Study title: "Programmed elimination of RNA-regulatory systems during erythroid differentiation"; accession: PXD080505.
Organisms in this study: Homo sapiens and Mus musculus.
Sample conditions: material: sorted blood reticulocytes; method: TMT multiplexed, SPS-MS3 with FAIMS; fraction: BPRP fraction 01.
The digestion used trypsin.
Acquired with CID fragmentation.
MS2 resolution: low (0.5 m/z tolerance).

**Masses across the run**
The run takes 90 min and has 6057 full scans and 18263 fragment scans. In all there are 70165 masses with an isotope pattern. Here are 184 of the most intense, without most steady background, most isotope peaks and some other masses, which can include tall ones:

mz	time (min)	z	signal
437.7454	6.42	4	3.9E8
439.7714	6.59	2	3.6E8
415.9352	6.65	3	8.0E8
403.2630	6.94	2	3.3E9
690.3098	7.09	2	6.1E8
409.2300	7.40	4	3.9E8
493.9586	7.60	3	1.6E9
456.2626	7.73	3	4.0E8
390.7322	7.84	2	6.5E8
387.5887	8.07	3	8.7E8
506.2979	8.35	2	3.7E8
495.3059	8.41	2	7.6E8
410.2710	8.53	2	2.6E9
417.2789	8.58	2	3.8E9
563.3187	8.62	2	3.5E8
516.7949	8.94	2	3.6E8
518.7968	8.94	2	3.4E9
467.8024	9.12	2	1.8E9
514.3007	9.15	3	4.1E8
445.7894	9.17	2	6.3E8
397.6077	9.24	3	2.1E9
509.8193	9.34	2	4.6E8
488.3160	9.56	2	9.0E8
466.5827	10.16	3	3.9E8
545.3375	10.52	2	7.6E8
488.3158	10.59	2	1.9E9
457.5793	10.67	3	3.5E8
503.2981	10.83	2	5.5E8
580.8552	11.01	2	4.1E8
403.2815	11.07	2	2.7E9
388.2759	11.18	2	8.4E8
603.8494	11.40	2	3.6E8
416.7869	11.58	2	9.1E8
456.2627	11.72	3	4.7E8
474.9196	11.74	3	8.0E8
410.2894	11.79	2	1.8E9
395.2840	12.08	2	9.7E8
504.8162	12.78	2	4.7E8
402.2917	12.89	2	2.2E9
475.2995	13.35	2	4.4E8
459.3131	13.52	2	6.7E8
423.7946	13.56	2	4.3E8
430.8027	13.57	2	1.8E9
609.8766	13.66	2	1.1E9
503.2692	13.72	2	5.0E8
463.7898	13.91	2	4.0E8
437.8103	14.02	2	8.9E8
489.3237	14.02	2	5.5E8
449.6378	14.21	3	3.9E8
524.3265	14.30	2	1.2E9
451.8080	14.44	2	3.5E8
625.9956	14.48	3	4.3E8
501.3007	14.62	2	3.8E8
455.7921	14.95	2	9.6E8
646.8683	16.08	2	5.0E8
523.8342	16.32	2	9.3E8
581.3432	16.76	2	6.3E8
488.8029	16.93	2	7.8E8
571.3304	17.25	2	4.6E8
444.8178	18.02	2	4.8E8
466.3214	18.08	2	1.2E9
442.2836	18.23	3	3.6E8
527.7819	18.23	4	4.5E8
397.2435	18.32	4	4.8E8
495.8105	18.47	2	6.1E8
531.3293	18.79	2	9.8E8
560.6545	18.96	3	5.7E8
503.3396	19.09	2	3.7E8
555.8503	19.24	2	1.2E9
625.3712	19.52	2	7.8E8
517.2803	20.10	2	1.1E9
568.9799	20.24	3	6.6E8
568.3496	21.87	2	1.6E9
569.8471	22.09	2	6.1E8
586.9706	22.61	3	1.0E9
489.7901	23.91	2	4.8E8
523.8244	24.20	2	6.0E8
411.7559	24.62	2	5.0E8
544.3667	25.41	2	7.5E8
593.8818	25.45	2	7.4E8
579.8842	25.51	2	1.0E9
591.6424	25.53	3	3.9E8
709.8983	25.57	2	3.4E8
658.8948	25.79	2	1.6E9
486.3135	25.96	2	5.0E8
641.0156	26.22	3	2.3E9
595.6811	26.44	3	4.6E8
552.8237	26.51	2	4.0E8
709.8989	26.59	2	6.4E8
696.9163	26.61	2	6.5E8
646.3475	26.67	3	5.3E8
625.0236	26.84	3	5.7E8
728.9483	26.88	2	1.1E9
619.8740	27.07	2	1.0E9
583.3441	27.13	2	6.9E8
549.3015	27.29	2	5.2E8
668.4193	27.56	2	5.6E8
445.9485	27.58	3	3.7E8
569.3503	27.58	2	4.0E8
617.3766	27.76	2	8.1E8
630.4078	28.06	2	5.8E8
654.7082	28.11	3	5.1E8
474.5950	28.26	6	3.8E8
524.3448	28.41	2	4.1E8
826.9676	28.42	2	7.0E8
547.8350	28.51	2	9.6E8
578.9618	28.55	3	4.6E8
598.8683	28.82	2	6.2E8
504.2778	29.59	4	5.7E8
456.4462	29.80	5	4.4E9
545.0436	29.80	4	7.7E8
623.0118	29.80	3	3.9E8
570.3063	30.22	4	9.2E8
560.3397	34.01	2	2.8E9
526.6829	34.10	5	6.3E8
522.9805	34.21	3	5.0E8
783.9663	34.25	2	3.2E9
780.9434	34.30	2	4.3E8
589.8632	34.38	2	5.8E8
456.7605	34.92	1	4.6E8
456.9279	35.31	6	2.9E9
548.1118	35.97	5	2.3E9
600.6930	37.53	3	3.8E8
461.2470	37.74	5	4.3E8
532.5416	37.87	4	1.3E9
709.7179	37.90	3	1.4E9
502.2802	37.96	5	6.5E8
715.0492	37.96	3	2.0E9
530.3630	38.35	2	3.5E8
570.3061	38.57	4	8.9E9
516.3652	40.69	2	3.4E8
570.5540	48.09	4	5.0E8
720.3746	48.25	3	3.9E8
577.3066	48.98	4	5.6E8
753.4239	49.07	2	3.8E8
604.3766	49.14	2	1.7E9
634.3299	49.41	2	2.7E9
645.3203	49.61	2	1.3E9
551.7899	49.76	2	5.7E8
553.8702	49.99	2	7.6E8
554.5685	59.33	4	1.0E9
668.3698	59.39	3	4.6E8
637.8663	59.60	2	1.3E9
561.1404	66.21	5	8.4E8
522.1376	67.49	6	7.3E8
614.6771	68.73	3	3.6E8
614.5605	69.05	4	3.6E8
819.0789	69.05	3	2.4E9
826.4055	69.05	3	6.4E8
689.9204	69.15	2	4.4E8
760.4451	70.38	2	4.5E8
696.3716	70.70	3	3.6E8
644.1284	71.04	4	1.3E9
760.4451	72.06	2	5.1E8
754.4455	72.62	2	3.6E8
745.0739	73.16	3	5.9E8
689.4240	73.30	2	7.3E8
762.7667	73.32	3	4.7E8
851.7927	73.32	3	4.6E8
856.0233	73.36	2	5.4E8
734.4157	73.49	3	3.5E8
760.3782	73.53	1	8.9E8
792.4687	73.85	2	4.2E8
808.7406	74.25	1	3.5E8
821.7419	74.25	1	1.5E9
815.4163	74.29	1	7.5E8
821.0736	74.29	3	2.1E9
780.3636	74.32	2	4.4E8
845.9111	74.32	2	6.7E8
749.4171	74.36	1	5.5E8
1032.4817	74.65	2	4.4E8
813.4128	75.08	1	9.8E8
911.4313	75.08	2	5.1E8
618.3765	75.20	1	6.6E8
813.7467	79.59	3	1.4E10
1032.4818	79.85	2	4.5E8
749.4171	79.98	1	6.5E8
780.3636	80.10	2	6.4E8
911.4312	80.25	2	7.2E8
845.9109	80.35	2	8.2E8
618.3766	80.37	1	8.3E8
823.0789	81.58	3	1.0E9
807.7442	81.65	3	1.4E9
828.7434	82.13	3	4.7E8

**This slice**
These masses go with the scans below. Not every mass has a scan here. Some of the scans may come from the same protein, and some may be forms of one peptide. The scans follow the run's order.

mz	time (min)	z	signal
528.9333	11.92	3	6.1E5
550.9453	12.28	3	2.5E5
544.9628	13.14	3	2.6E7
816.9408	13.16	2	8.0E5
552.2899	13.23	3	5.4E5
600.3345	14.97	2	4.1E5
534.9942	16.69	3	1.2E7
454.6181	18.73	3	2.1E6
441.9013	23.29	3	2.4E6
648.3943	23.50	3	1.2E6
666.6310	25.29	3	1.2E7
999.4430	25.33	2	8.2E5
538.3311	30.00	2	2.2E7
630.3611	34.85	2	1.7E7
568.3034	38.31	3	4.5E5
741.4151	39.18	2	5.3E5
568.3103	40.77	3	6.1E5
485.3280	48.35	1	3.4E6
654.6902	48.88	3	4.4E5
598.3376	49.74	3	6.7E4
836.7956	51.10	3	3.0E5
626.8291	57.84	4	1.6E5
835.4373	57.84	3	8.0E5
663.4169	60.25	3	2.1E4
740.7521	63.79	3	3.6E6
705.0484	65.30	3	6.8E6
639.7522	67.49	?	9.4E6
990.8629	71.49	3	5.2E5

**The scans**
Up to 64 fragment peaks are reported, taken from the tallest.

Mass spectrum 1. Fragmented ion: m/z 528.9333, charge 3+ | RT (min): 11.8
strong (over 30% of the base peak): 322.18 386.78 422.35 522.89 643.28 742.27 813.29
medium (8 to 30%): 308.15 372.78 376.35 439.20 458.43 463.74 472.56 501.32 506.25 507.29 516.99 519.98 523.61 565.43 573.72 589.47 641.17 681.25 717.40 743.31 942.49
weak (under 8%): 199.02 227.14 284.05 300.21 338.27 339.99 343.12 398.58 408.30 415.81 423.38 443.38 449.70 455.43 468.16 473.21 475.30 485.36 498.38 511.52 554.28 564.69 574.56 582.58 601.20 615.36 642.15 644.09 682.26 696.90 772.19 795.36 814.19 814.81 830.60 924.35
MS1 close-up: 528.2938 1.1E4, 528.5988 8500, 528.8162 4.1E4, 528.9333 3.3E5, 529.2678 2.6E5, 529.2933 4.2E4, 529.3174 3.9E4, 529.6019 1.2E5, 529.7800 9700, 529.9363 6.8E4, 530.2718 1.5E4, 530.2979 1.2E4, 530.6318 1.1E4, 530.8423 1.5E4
Likeliest peptide: (+229.16)-LYHEATSDTYR [firm]
Peaks accounted for: b3^2 at 322.18, y2 at 338.27, b1 at 343.12, b4^2 at 386.78, b5^2 at 422.35, y3 at 439.20, b6-H2O^2 at 463.74, b6^2 at 472.56, b2 at 506.25, precursor-H2O^3 at 522.89, y4 at 554.28, b8^2 at 573.72, y5 at 641.17, y5 iso1 at 642.15, b3 at 643.28, b3 iso1 at 644.09, y6 at 742.27, y6 iso1 at 743.31, y7 at 813.29, y7 iso1 at 814.19, y8-H2O at 924.35, y8 at 942.49

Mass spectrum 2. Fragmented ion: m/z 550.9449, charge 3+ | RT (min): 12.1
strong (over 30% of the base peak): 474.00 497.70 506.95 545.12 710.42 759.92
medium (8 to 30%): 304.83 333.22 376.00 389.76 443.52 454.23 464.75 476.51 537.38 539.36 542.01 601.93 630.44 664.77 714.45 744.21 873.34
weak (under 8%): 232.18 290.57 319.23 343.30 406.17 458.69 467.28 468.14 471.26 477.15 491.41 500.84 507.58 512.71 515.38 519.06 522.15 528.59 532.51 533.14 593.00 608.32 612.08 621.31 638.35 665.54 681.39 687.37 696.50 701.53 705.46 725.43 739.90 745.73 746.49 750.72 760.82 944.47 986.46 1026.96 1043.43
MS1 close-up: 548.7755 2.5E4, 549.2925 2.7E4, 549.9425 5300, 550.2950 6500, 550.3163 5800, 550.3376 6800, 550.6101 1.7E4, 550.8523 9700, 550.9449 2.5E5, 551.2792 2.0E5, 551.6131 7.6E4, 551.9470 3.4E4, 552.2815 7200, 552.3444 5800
Likeliest peptide: (+229.16)-LQHGLEGHTGC(+57.02)VN [firm]
Peaks accounted for: y2 at 232.18, b3^2 at 304.83, b4^2 at 333.22, b1 at 343.30, b5^2 at 389.76, b6^2 or b2-NH3 at 454.23, b2 at 471.26, b11^3 or b7-H2O^2 at 474.00, b12^3 at 506.95, y5-NH3 at 533.14, precursor-H2O^3 at 545.12, b9^2 at 601.93, b3 at 608.32, b10^2 at 630.44, y6 at 687.37, b11^2 at 710.42, y7 at 744.21, b12^2 at 759.92, y8 at 873.34, y9 at 986.46, y10 at 1043.43

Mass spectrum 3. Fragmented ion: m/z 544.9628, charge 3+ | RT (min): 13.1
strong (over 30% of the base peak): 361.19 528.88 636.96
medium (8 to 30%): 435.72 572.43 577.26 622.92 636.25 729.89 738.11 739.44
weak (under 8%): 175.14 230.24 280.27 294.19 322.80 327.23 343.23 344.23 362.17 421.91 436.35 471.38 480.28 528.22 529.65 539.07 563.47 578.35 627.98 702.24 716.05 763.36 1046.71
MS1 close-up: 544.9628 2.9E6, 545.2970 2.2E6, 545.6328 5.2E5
Likeliest peptide: (+229.16)-K(+229.16)GPEADSEWR [firm]
Peaks accounted for: y2-NH3 at 344.23, y2 at 361.19, y2 iso1 at 362.17, b4^2 at 435.72, b5^2 at 471.38, b6^2 at 528.88, precursor-H2O^3 at 539.07, b7^2 at 572.43, y4 at 577.26, y4 iso1 at 578.35, b8-H2O^2 at 627.98, b8^2 at 636.96, b9^2 at 729.89, y6 at 763.36

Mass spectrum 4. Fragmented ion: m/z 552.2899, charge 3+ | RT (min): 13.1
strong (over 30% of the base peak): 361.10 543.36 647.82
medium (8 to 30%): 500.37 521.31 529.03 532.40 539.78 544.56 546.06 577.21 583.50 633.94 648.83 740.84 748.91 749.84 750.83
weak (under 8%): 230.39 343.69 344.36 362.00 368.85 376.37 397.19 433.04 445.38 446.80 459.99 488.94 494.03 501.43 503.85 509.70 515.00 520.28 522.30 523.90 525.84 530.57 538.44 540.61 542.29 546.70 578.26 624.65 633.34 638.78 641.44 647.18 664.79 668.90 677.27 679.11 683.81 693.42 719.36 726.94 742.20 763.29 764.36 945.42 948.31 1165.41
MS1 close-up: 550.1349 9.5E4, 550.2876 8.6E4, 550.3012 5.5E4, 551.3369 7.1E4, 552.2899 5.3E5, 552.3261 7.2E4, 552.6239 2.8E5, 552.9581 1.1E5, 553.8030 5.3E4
Relative to scan 3, this peptide measures about 21.98 Da heavier. Recurring here: scan 3's y2, y4 and y6. Moved by the same mass, divided by the ion's charge: scan 3's b6^2 to 539.78, b7^2 to 583.50, b8^2 to 647.82, b9^2 to 740.84.
Likeliest peptide: (+229.16)-K(+229.16)GPEADSEWR and a sodium ion in place of a proton (+21.982 Da), position not fixed by the fragments [good]
Peaks accounted for: y2 at 361.10, y2 iso1 at 362.00, b6^2 at 539.78, y4 at 577.21, y4 iso1 at 578.26, b7^2 at 583.50, b8^2 at 647.82, b9^2 at 740.84, y6 at 763.29, y6 iso1 at 764.36

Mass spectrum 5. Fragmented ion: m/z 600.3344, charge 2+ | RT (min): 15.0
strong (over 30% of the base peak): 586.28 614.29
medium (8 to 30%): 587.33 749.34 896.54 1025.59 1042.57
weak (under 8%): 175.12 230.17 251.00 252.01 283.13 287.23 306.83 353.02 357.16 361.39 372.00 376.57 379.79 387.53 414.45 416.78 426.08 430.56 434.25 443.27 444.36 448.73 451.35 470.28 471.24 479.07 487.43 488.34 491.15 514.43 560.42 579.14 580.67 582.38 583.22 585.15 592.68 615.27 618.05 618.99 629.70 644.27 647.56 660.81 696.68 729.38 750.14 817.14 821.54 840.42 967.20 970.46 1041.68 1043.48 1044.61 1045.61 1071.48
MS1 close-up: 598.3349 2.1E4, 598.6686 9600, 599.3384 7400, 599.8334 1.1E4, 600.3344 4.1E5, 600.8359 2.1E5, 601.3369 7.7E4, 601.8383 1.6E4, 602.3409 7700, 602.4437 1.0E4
Likeliest peptide: K(+229.16)IDYFER [fair]
Peaks accounted for: y1 at 175.12, y2-NH3 at 287.23, y3-NH3 at 434.25, y3 at 451.35, b2 at 471.24, b3 at 586.28, b3 iso1 at 587.33, y4 at 614.29, y4 iso1 at 615.27, y5 at 729.38, b4 at 749.34, b5 at 896.54, b6 at 1025.59

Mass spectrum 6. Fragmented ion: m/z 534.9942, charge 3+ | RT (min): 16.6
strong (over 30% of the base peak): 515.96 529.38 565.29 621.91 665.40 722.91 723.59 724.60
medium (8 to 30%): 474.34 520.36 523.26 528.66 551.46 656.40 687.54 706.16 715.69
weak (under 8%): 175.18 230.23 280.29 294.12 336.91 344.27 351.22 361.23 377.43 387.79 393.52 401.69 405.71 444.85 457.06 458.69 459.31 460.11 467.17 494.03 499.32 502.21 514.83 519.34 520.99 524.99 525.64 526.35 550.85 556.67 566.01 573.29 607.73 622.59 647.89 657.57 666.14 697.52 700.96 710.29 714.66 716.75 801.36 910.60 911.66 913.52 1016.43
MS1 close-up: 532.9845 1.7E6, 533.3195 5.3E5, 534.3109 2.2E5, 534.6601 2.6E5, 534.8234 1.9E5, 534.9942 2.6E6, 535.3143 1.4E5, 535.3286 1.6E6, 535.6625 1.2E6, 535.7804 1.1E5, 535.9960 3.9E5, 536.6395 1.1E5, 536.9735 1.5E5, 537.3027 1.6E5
Likeliest peptide: (+229.16)-K(+229.16)NTNNVISVR [firm]
Peaks accounted for: y1 at 175.18, y3 at 361.23, y4 at 474.34, b5^2 at 515.96, precursor-H2O^3 at 529.38, b6^2 at 565.29, y5 at 573.29, b7^2 at 621.91, b8-H2O^2 at 656.40, b8^2 at 665.40, y6 at 687.54, b9-H2O^2 at 706.16, y7 at 801.36

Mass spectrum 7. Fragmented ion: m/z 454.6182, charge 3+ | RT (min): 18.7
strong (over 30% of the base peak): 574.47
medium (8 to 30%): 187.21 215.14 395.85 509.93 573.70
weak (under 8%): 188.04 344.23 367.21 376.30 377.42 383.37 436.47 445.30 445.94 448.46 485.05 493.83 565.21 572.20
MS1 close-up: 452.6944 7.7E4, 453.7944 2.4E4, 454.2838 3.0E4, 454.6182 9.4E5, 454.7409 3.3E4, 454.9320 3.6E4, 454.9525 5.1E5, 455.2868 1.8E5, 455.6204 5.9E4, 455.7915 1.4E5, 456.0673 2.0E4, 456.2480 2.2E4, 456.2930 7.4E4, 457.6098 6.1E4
Likeliest peptide: TIELDGK(+229.16)K(+229.16) [firm]
Peaks accounted for: a2 at 187.21, b2 at 215.14, b3 at 344.23, y1 at 376.30, y6^3 at 383.37, y3^2 at 395.85, b7^2 at 493.83, y5^2 at 509.93, b5 at 572.20, y6^2 at 574.47

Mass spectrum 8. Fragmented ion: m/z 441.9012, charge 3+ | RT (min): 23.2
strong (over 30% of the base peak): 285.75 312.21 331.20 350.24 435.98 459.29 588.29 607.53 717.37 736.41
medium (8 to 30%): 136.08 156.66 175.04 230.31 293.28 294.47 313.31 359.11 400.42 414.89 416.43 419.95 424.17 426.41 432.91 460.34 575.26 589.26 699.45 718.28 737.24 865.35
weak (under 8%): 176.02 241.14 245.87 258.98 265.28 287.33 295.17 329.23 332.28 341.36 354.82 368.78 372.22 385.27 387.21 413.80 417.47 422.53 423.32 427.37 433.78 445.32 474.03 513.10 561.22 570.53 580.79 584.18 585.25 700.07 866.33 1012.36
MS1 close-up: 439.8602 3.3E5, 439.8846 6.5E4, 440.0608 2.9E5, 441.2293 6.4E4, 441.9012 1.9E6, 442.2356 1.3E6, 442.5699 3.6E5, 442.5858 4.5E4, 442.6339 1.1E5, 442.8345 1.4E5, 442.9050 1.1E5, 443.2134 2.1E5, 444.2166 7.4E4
Likeliest peptide: (+229.16)-TIYEEFHR [firm]
Peaks accounted for: immonium Y at 136.08, y2^2 at 156.66, y1 at 175.04, y3^2 at 230.31, y4-H2O^2 at 285.75, y2 at 312.21, b1 at 331.20, y5-H2O^2 at 350.24, y5^2 at 359.11, b4^2 at 368.78, b5-H2O^2 at 424.17, precursor-H2O^3 at 435.98, y3 at 459.29, y3 iso1 at 460.34, b7^2 at 575.26, y4 at 588.29, y4 iso1 at 589.26, b3 at 607.53, y5 at 717.37, y5 iso1 at 718.28, b4 at 736.41, b4 iso1 at 737.24, b5 at 865.35, b5 iso1 at 866.33

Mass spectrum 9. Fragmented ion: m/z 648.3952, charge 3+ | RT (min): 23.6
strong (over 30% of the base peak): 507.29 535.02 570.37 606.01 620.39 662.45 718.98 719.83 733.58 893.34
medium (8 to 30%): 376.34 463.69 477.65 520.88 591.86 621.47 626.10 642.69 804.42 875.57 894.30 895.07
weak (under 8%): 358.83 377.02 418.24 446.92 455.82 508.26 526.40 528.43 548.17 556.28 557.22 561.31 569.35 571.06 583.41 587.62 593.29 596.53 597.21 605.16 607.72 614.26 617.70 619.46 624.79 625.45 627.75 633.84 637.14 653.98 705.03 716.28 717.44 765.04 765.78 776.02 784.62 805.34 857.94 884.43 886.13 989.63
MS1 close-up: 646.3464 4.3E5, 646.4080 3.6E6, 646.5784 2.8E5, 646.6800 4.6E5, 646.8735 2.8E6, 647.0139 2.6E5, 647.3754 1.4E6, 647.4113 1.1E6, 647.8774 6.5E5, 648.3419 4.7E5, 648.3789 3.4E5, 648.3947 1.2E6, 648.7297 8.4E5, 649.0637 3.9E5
Likeliest peptide: (+229.16)-K(+229.16)ETHNAAIIMK(+229.16) [firm]
Peaks accounted for: y1 at 376.34, b4^2 at 477.65, y2 at 507.29, y2 iso1 at 508.26, b5^2 at 535.02, b6^2 at 570.37, b7^2 at 606.01, y3 at 620.39, y3 iso1 at 621.47, precursor-H2O^3 at 642.69, b8^2 at 662.45, b9^2 at 718.98, y4 at 733.58, y5 at 804.42, y5 iso1 at 805.34, y6 at 875.57, y7 at 989.63

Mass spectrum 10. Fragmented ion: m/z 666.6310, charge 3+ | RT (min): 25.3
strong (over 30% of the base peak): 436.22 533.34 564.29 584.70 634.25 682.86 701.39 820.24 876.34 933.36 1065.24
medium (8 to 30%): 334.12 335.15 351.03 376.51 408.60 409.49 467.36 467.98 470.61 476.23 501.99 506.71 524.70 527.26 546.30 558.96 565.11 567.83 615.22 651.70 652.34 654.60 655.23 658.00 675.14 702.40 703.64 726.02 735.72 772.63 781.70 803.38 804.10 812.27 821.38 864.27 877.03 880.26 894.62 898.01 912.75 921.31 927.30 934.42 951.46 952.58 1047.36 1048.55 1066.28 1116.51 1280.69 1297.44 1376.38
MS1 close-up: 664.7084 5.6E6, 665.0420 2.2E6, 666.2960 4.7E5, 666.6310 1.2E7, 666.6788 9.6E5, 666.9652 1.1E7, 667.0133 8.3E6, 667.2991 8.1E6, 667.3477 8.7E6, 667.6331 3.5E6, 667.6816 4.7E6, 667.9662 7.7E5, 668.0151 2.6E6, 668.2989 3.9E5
Likeliest peptide: (+229.16)-EC(+57.02)DWLNSYHQTC(+57.02)R [firm]
Peaks accounted for: y2 at 335.15, y3 at 436.22, y7-H2O^2 or b5^2 at 467.36, y7^2 at 476.23, y8^2 at 533.34, y4-H2O at 546.30, b7-H2O^2 at 558.96, y4 at 564.29, y4 iso1 at 565.11, b7^2 at 567.83, b3 at 634.25, y10^2 at 682.86, y5 at 701.39, y5 iso1 at 702.40, b10^2 at 781.70, b4 or y12^2 at 820.24, y6 at 864.27, b12^2 at 912.75, b5 at 933.36, b5 iso1 at 934.42, y7 at 951.46, y7 iso1 at 952.58, b6 at 1047.36, y8 at 1065.24, y8 iso1 at 1066.28, b8 at 1297.44

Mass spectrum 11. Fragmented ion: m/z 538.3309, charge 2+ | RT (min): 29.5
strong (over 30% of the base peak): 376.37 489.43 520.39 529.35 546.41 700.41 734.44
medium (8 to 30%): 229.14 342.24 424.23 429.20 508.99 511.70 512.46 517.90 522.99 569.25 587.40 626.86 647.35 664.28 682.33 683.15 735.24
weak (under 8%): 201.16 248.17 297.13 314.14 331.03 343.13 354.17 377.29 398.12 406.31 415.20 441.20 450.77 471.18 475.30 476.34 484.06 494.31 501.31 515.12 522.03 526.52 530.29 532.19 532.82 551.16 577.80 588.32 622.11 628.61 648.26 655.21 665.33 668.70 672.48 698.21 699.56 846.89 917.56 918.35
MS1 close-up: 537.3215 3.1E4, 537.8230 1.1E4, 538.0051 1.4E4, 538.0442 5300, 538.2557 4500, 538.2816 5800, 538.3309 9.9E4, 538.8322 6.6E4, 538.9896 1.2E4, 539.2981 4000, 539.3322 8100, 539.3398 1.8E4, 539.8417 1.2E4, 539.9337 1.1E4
Likeliest peptide: DLISTGIK(+229.16) [firm]
Peaks accounted for: a2 at 201.16, b2 at 229.14, a3 at 314.14, b3 at 342.24, y1 at 376.37, y1 iso1 at 377.29, y6^2 at 424.23, b4 at 429.20, y2 at 489.43, precursor-H2O^2 at 529.35, y3 at 546.41, b6-H2O at 569.25, b6 at 587.40, b6 iso1 at 588.32, y4 at 647.35, y4 iso1 at 648.26, b7-H2O at 682.33, b7 at 700.41, y5 at 734.44

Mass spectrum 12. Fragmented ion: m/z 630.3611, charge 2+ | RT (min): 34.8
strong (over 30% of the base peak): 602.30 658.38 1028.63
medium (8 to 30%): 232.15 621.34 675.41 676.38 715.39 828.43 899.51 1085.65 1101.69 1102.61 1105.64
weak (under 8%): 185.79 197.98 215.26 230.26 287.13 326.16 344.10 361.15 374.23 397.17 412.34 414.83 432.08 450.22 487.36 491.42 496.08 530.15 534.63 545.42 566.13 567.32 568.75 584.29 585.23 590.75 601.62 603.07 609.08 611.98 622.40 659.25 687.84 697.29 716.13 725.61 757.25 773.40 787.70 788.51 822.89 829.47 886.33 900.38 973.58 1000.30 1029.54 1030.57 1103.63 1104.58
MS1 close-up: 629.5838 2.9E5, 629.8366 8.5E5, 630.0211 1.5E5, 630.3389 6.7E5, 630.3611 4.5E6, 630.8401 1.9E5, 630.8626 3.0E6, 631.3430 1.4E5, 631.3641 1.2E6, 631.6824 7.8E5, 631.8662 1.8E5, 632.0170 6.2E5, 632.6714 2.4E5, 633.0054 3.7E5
Likeliest peptide: (+229.16)-GSIDILAEGR [firm]
Peaks accounted for: y2 at 232.15, b1 at 287.13, y3-NH3 at 344.10, y3 at 361.15, b2 at 374.23, y4 at 432.08, y5 at 545.42, b4-H2O at 584.29, b4 at 602.30, precursor-H2O^2 at 621.34, y6 at 658.38, y6 iso1 at 659.25, b5 at 715.39, y7 at 773.40, b6 at 828.43, b6 iso1 at 829.47, b7 at 899.51, b7 iso1 at 900.38, y9 at 973.58, b8 at 1028.63, b8 iso1 at 1029.54, b9 at 1085.65

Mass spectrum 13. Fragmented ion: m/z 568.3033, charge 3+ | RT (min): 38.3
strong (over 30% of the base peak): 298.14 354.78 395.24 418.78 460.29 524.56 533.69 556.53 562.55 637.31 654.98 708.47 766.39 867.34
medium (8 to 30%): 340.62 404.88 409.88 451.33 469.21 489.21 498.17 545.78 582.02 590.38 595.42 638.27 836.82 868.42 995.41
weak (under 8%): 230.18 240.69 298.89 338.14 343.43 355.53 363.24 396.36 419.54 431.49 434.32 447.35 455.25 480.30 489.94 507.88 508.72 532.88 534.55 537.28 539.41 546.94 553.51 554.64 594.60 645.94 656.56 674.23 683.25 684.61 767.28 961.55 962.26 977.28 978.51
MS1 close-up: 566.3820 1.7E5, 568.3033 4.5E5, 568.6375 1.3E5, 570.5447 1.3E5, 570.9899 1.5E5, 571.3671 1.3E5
Likeliest peptide: (+229.16)-IHDLQTELEGYR [firm]
Peaks accounted for: b3^2 at 298.14, y2 at 338.14, b1 at 343.43, b4^2 at 354.78, y3 at 395.24, y3 iso1 at 396.36, b5^2 at 418.78, y7^2 at 434.32, b6-H2O^2 at 460.29, b6^2 at 469.21, b2 at 480.30, y8-H2O^2 at 489.21, y8^2 at 498.17, y4 at 524.56, b7^2 at 533.69, y9-H2O^2 at 545.78, precursor-H2O^3 at 562.55, b8^2 at 590.38, b3 at 595.42, y5 at 637.31, y5 iso1 at 638.27, b9^2 at 654.98, b4 at 708.47, y6 at 766.39, y6 iso1 at 767.28, y7 at 867.34, y7 iso1 at 868.42, y8 at 995.41

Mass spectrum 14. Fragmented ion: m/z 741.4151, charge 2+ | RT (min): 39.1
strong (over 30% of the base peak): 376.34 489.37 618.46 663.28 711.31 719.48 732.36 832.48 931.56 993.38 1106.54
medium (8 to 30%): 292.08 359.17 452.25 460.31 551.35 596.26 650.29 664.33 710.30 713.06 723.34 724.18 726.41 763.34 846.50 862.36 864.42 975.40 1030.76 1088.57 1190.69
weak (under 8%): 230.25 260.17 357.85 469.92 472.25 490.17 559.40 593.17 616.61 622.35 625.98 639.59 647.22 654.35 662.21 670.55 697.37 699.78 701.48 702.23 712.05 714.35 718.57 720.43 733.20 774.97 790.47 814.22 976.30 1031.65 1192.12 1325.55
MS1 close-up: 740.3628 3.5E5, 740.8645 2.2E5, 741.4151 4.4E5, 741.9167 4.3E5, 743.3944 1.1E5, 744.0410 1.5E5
Likeliest peptide: YQC(+57.02)VVLTEIK(+229.16) [firm]
Peaks accounted for: b2 at 292.08, y1-NH3 at 359.17, y1 at 376.34, b3 at 452.25, y2-NH3 at 472.25, y2 at 489.37, b4 at 551.35, y8^2 at 596.26, y3 at 618.46, a5 at 622.35, b5 at 650.29, y4-H2O at 701.48, y4 at 719.48, y4 iso1 at 720.43, precursor-H2O^2 at 732.36, b6 at 763.34, y5 at 832.48, b7-H2O at 846.50, b7 at 864.42, y6 at 931.56, b8-H2O at 975.40, b8-H2O iso1 at 976.30, b8 at 993.38, y7 at 1030.76, y7 iso1 at 1031.65, b9-H2O at 1088.57, b9 at 1106.54, y8 at 1190.69

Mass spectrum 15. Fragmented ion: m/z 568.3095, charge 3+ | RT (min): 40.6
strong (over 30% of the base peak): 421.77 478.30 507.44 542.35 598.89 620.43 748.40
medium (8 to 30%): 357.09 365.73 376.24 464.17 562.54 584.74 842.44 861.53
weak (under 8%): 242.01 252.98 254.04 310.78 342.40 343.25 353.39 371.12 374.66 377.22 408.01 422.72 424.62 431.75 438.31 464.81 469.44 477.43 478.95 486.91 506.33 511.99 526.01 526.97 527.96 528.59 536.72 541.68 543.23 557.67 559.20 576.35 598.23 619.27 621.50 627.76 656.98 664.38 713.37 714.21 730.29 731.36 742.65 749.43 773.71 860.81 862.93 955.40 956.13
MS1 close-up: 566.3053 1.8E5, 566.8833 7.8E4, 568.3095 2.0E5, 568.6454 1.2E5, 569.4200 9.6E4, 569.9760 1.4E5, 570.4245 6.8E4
Likeliest peptide: (+229.16)-WC(+57.02)HEIQIMK(+229.16) [firm]
Peaks accounted for: b3^2 at 357.09, y4-H2O^2 at 365.73, y4^2 at 374.66, y1 at 376.24, y1 iso1 at 377.22, b4^2 at 421.77, b5^2 at 478.30, y2 at 507.44, b6^2 at 542.35, precursor-H2O^3 at 562.54, b2 at 576.35, b7^2 at 598.89, y3 at 620.43, y3 iso1 at 621.50, b8^2 at 664.38, b3 at 713.37, b3 iso1 at 714.21, y4 at 748.40, y4 iso1 at 749.43, b4 at 842.44, y5 at 861.53, b5 at 955.40

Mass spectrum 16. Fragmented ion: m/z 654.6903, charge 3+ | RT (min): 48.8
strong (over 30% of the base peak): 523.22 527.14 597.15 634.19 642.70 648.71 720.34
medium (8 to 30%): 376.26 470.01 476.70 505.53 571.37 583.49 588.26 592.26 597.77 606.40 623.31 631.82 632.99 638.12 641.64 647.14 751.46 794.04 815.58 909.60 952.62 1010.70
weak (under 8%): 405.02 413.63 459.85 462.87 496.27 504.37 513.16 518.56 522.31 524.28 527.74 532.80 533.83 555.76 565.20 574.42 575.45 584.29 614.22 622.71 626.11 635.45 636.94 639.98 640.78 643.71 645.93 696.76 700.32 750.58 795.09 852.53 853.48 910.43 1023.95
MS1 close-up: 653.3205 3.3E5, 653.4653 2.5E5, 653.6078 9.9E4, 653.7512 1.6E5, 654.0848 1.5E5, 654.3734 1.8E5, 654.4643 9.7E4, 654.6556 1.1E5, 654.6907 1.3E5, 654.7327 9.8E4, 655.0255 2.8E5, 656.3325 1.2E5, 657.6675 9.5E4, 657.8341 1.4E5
Likeliest peptide: (+229.16)-LLDEDHTGTVEFK(+229.16) [firm]
Peaks accounted for: y1 at 376.26, b6^2 at 476.70, y2 at 523.22, y2 iso1 at 524.28, b7^2 at 527.14, b3 at 571.37, y8^2 at 574.42, b9^2 at 606.40, y9^2 at 631.82, b10-H2O^2 at 647.14, precursor-H2O^3 at 648.71, b4 at 700.32, b11^2 at 720.34, y4 at 751.46, b12^2 at 794.04, b5 at 815.58, y5 at 852.53, y5 iso1 at 853.48, y6 at 909.60, y6 iso1 at 910.43, b6 at 952.62, y7 at 1010.70

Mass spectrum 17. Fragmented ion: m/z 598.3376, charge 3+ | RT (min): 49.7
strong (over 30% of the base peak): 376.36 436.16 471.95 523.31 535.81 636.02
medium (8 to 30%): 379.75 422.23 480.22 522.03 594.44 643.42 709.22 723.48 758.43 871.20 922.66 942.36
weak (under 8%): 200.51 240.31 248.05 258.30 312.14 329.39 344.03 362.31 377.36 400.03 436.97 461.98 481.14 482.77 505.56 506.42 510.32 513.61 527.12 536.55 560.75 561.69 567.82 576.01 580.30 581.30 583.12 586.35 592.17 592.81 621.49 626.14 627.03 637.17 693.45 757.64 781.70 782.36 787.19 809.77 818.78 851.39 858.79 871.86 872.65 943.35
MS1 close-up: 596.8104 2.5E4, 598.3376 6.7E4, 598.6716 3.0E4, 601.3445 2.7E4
Likeliest peptide: (+229.16)-LYHDIAQQ(+0.98)AFK(+229.16) [firm]
Peaks accounted for: y1 at 376.36, y1 iso1 at 377.36, b4^2 at 379.75, b5^2 at 436.16, y6^2 at 461.98, b6^2 at 471.95, y2 at 523.31, b7^2 at 535.81, y8^2 at 576.01, y3 at 594.44, b9^2 at 636.02, b3 at 643.42, b10^2 at 709.22, y4 at 723.48, b4 at 758.43, y5 at 851.39, y6 at 922.66, b6 at 942.36, b6 iso1 at 943.35

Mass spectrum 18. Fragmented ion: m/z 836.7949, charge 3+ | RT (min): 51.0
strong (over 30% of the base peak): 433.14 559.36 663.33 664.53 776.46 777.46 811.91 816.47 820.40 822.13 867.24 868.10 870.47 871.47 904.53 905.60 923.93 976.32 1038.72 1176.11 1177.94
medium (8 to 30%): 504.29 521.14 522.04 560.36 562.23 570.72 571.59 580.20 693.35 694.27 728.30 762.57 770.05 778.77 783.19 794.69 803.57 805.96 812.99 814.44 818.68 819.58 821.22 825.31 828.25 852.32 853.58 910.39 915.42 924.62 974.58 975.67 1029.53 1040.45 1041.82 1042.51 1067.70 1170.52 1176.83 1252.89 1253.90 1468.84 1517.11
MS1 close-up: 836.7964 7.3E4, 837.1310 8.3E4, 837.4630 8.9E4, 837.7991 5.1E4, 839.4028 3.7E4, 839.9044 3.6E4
Likeliest peptide: not identified

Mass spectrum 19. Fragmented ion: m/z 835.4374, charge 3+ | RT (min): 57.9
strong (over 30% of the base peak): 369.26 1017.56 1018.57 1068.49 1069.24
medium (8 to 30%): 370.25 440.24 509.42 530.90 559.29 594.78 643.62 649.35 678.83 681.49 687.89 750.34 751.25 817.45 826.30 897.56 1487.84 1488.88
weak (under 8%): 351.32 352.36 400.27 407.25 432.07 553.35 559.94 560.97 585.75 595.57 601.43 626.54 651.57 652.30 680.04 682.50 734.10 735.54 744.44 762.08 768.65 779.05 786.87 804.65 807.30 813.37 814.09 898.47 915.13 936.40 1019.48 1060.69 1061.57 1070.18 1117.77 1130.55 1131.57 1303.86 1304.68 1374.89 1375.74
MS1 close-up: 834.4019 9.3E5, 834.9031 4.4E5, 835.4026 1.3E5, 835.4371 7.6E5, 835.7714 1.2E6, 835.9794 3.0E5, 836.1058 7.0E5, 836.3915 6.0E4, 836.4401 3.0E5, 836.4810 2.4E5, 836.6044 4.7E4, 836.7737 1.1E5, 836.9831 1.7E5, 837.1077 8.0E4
Likeliest peptide: (+229.16)-PIIQSEYGADAIPGIHEDPPR [firm]
Peaks accounted for: y3-H2O at 351.32, y3 at 369.26, y3 iso1 at 370.25, b2 at 440.24, y9^2 at 509.42, b7^2 or y15-H2O^3 at 530.90, b3 at 553.35, b8^2 at 559.29, b9^2 at 594.78, y11^2 at 601.43, b10-H2O^2 at 643.62, b10^2 at 652.30, b11-H2O^2 at 678.83, b4 at 681.49, b4 iso1 at 682.50, b11^2 at 687.89, b12-H2O^2 at 735.54, b12^2 at 744.44, y6 at 750.34, b5 at 768.65, y15^2 at 804.65, b6 at 897.56, b6 iso1 at 898.47, y9 at 1017.56, y9 iso1 at 1018.57, b7 at 1060.69, b7 iso1 at 1061.57, b18^2 at 1068.49, b8 at 1117.77, y10 at 1130.55, b11 at 1374.89, b11 iso1 at 1375.74, b12 at 1487.84, b12 iso1 at 1488.88

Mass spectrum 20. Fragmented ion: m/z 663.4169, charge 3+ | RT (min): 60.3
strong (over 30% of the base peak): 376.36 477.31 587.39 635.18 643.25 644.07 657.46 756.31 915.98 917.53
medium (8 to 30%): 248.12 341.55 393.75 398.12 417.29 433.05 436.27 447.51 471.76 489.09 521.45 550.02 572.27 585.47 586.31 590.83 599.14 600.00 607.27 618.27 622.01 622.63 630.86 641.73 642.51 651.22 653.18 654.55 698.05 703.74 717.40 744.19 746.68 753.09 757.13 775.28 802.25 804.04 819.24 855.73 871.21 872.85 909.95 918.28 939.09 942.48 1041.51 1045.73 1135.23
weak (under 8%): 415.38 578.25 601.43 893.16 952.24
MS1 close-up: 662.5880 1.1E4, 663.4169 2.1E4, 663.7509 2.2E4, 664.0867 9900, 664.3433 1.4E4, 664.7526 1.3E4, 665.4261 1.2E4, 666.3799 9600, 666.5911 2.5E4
Likeliest peptide: (+229.16)-K(+229.16)VQQVEDLLTK(+229.16) [firm]
Peaks accounted for: y1 at 376.36, b4^2 at 471.76, y2 at 477.31, b5^2 at 521.45, b1 at 587.39, b7^2 at 643.25, precursor-H2O^3 at 657.46, b9^2 at 756.31, b4 at 942.48, b5 at 1041.51

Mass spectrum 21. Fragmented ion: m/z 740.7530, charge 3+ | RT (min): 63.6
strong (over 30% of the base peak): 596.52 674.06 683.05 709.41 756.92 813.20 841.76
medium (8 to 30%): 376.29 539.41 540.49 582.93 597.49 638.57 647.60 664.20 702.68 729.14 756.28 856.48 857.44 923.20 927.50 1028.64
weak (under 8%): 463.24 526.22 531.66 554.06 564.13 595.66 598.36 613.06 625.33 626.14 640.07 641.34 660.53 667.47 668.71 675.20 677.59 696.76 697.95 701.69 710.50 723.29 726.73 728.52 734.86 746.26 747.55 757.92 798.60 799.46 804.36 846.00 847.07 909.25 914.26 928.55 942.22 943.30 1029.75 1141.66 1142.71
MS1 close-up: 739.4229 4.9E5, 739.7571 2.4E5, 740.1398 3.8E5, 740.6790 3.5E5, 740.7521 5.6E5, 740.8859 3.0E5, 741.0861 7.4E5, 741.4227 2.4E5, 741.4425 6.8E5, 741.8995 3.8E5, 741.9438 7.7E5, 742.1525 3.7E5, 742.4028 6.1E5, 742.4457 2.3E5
Likeliest peptide: DDASK(+229.16)PVHLTAFLGYK(+229.16) [firm]
Peaks accounted for: y1 at 376.29, y2 at 539.41, b8^2 at 540.49, y3 at 596.52, y3 iso1 at 597.49, b10-H2O^2 at 638.57, y9^2 at 640.07, b10^2 at 647.60, y14^3 at 664.20, b11-H2O^2 at 674.06, b11^2 at 683.05, y15^3 at 702.68, y4 at 709.41, y4 iso1 at 710.50, b5 at 746.26, b12^2 at 756.28, b13^2 at 813.20, b14^2 at 841.76, y5 at 856.48, y5 iso1 at 857.44, b15^2 at 923.20, y6 at 927.50, y6 iso1 at 928.55, y7 at 1028.64, y7 iso1 at 1029.75, y8 at 1141.66, y8 iso1 at 1142.71

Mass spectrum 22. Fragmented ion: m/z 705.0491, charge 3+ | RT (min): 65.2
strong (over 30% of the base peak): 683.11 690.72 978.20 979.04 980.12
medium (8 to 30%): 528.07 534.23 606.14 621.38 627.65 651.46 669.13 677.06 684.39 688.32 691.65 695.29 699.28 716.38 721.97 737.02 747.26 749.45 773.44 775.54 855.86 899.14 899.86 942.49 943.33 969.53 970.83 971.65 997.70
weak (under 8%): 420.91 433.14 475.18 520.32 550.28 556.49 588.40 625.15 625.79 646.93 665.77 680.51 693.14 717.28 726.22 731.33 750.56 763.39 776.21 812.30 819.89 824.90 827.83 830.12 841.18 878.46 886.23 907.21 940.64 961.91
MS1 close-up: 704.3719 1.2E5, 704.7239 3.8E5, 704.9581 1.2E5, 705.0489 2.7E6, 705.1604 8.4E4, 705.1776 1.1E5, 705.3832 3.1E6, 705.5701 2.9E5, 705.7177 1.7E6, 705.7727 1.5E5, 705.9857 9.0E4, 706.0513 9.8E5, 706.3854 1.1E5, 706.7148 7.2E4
Likeliest peptide: (+229.16)-SSALQWLTPEQTSGK(+229.16) + a sodium ion in place of a proton (+21.982 Da) (site open) [good]
Peaks accounted for: b3 at 475.18, y3 at 520.32, b4 at 588.40, y4 at 621.38, b10^2 at 683.11, b5 at 716.38, b5 iso1 at 717.28, b11^2 at 747.26, y5 at 749.45, y11^2 at 763.39, y12^2 at 819.89, y13^2 at 855.86, y14^2 at 899.14, y7 or b7-H2O at 997.70

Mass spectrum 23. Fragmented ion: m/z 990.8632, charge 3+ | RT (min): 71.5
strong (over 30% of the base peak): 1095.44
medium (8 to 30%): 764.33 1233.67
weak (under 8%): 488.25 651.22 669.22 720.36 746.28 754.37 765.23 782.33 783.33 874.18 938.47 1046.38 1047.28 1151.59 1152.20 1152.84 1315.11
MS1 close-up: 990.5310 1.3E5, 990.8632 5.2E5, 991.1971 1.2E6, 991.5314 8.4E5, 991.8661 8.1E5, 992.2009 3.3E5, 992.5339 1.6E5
Likeliest peptide: TGPSYYLPPTFPVASVPC(+57.02)K(+229.16)PGGPVPR [tentative]
Peaks accounted for: b14^2 at 746.28, b7-H2O at 764.33, b7-H2O iso1 at 765.23, b7 at 782.33, b7 iso1 at 783.33, y15^2 at 874.18, y19^2 at 1095.44, y20^2 at 1151.59, y21^2 at 1233.67

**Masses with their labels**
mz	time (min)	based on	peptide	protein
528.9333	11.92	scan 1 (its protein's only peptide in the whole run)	(+229.16)-LYHEATSDTYR	Tmem70 (rests on one peptide)
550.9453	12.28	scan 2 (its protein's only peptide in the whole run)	(+229.16)-LQHGLEGHTGC(+57.02)VN	Dcaf8 (rests on one peptide)
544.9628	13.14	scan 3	(+229.16)-K(+229.16)GPEADSEWR	Eif3a
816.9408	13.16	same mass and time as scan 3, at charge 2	(+229.16)-K(+229.16)GPEADSEWR	Eif3a
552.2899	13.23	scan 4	(+229.16)-K(+229.16)GPEADSEWR, carrying a sodium ion in place of a proton (+21.982 Da) at an undetermined site	Eif3a
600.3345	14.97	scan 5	K(+229.16)IDYFER (uncertain)	Eif3a, if the peptide is right
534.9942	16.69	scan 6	(+229.16)-K(+229.16)NTNNVISVR	Tars3
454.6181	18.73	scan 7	TIELDGK(+229.16)K(+229.16)	Rab8b
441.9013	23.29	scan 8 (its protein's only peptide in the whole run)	(+229.16)-TIYEEFHR	Herc6 (rests on one peptide)
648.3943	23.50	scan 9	(+229.16)-K(+229.16)ETHNAAIIMK(+229.16)	Gmfb
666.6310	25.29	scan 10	(+229.16)-EC(+57.02)DWLNSYHQTC(+57.02)R	Xpnpep1
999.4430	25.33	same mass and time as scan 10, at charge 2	(+229.16)-EC(+57.02)DWLNSYHQTC(+57.02)R	Xpnpep1
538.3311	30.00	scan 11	DLISTGIK(+229.16)	Ahsp
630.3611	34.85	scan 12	(+229.16)-GSIDILAEGR	Pfas
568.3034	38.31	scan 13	(+229.16)-IHDLQTELEGYR	Cdk5rap2
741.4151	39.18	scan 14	YQC(+57.02)VVLTEIK(+229.16)	Uba6
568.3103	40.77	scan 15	(+229.16)-WC(+57.02)HEIQIMK(+229.16)	Chuk
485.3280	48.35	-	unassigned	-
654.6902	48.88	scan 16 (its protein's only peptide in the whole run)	(+229.16)-LLDEDHTGTVEFK(+229.16)	CRNN (rests on one peptide)
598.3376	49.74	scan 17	(+229.16)-LYHDIAQQ(+0.98)AFK(+229.16)	Eif3a
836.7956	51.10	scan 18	unassigned	-
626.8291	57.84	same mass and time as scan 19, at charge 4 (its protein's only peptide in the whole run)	(+229.16)-PIIQSEYGADAIPGIHEDPPR	Gusb (rests on one peptide)
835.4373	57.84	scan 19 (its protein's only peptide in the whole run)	(+229.16)-PIIQSEYGADAIPGIHEDPPR	Gusb (rests on one peptide)
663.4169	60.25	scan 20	(+229.16)-K(+229.16)VQQVEDLLTK(+229.16)	Cdk5rap2
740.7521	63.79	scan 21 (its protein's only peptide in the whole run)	DDASK(+229.16)PVHLTAFLGYK(+229.16)	Rpl3 (rests on one peptide)
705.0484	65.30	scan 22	(+229.16)-SSALQWLTPEQTSGK(+229.16) with a sodium ion in place of a proton (+21.982 Da); the site is not settled	Lta4h
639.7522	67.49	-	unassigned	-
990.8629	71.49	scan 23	TGPSYYLPPTFPVASVPC(+57.02)K(+229.16)PGGPVPR (uncertain)	Pfas, if the peptide is right

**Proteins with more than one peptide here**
- Scans 3, 4 and 17: 2 peptides of Eukaryotic translation initiation factor 3 subunit A (Eif3a, P23116). These scans cover residues 173-183 and 901-910 of its 1344 residues. Scan 5 may belong here too.
- Scans 13 and 20: 2 peptides of CDK5 regulatory subunit-associated protein 2 (Cdk5rap2, Q8K389). These scans cover residues 151-161 and 1121-1132 of its 1822 residues.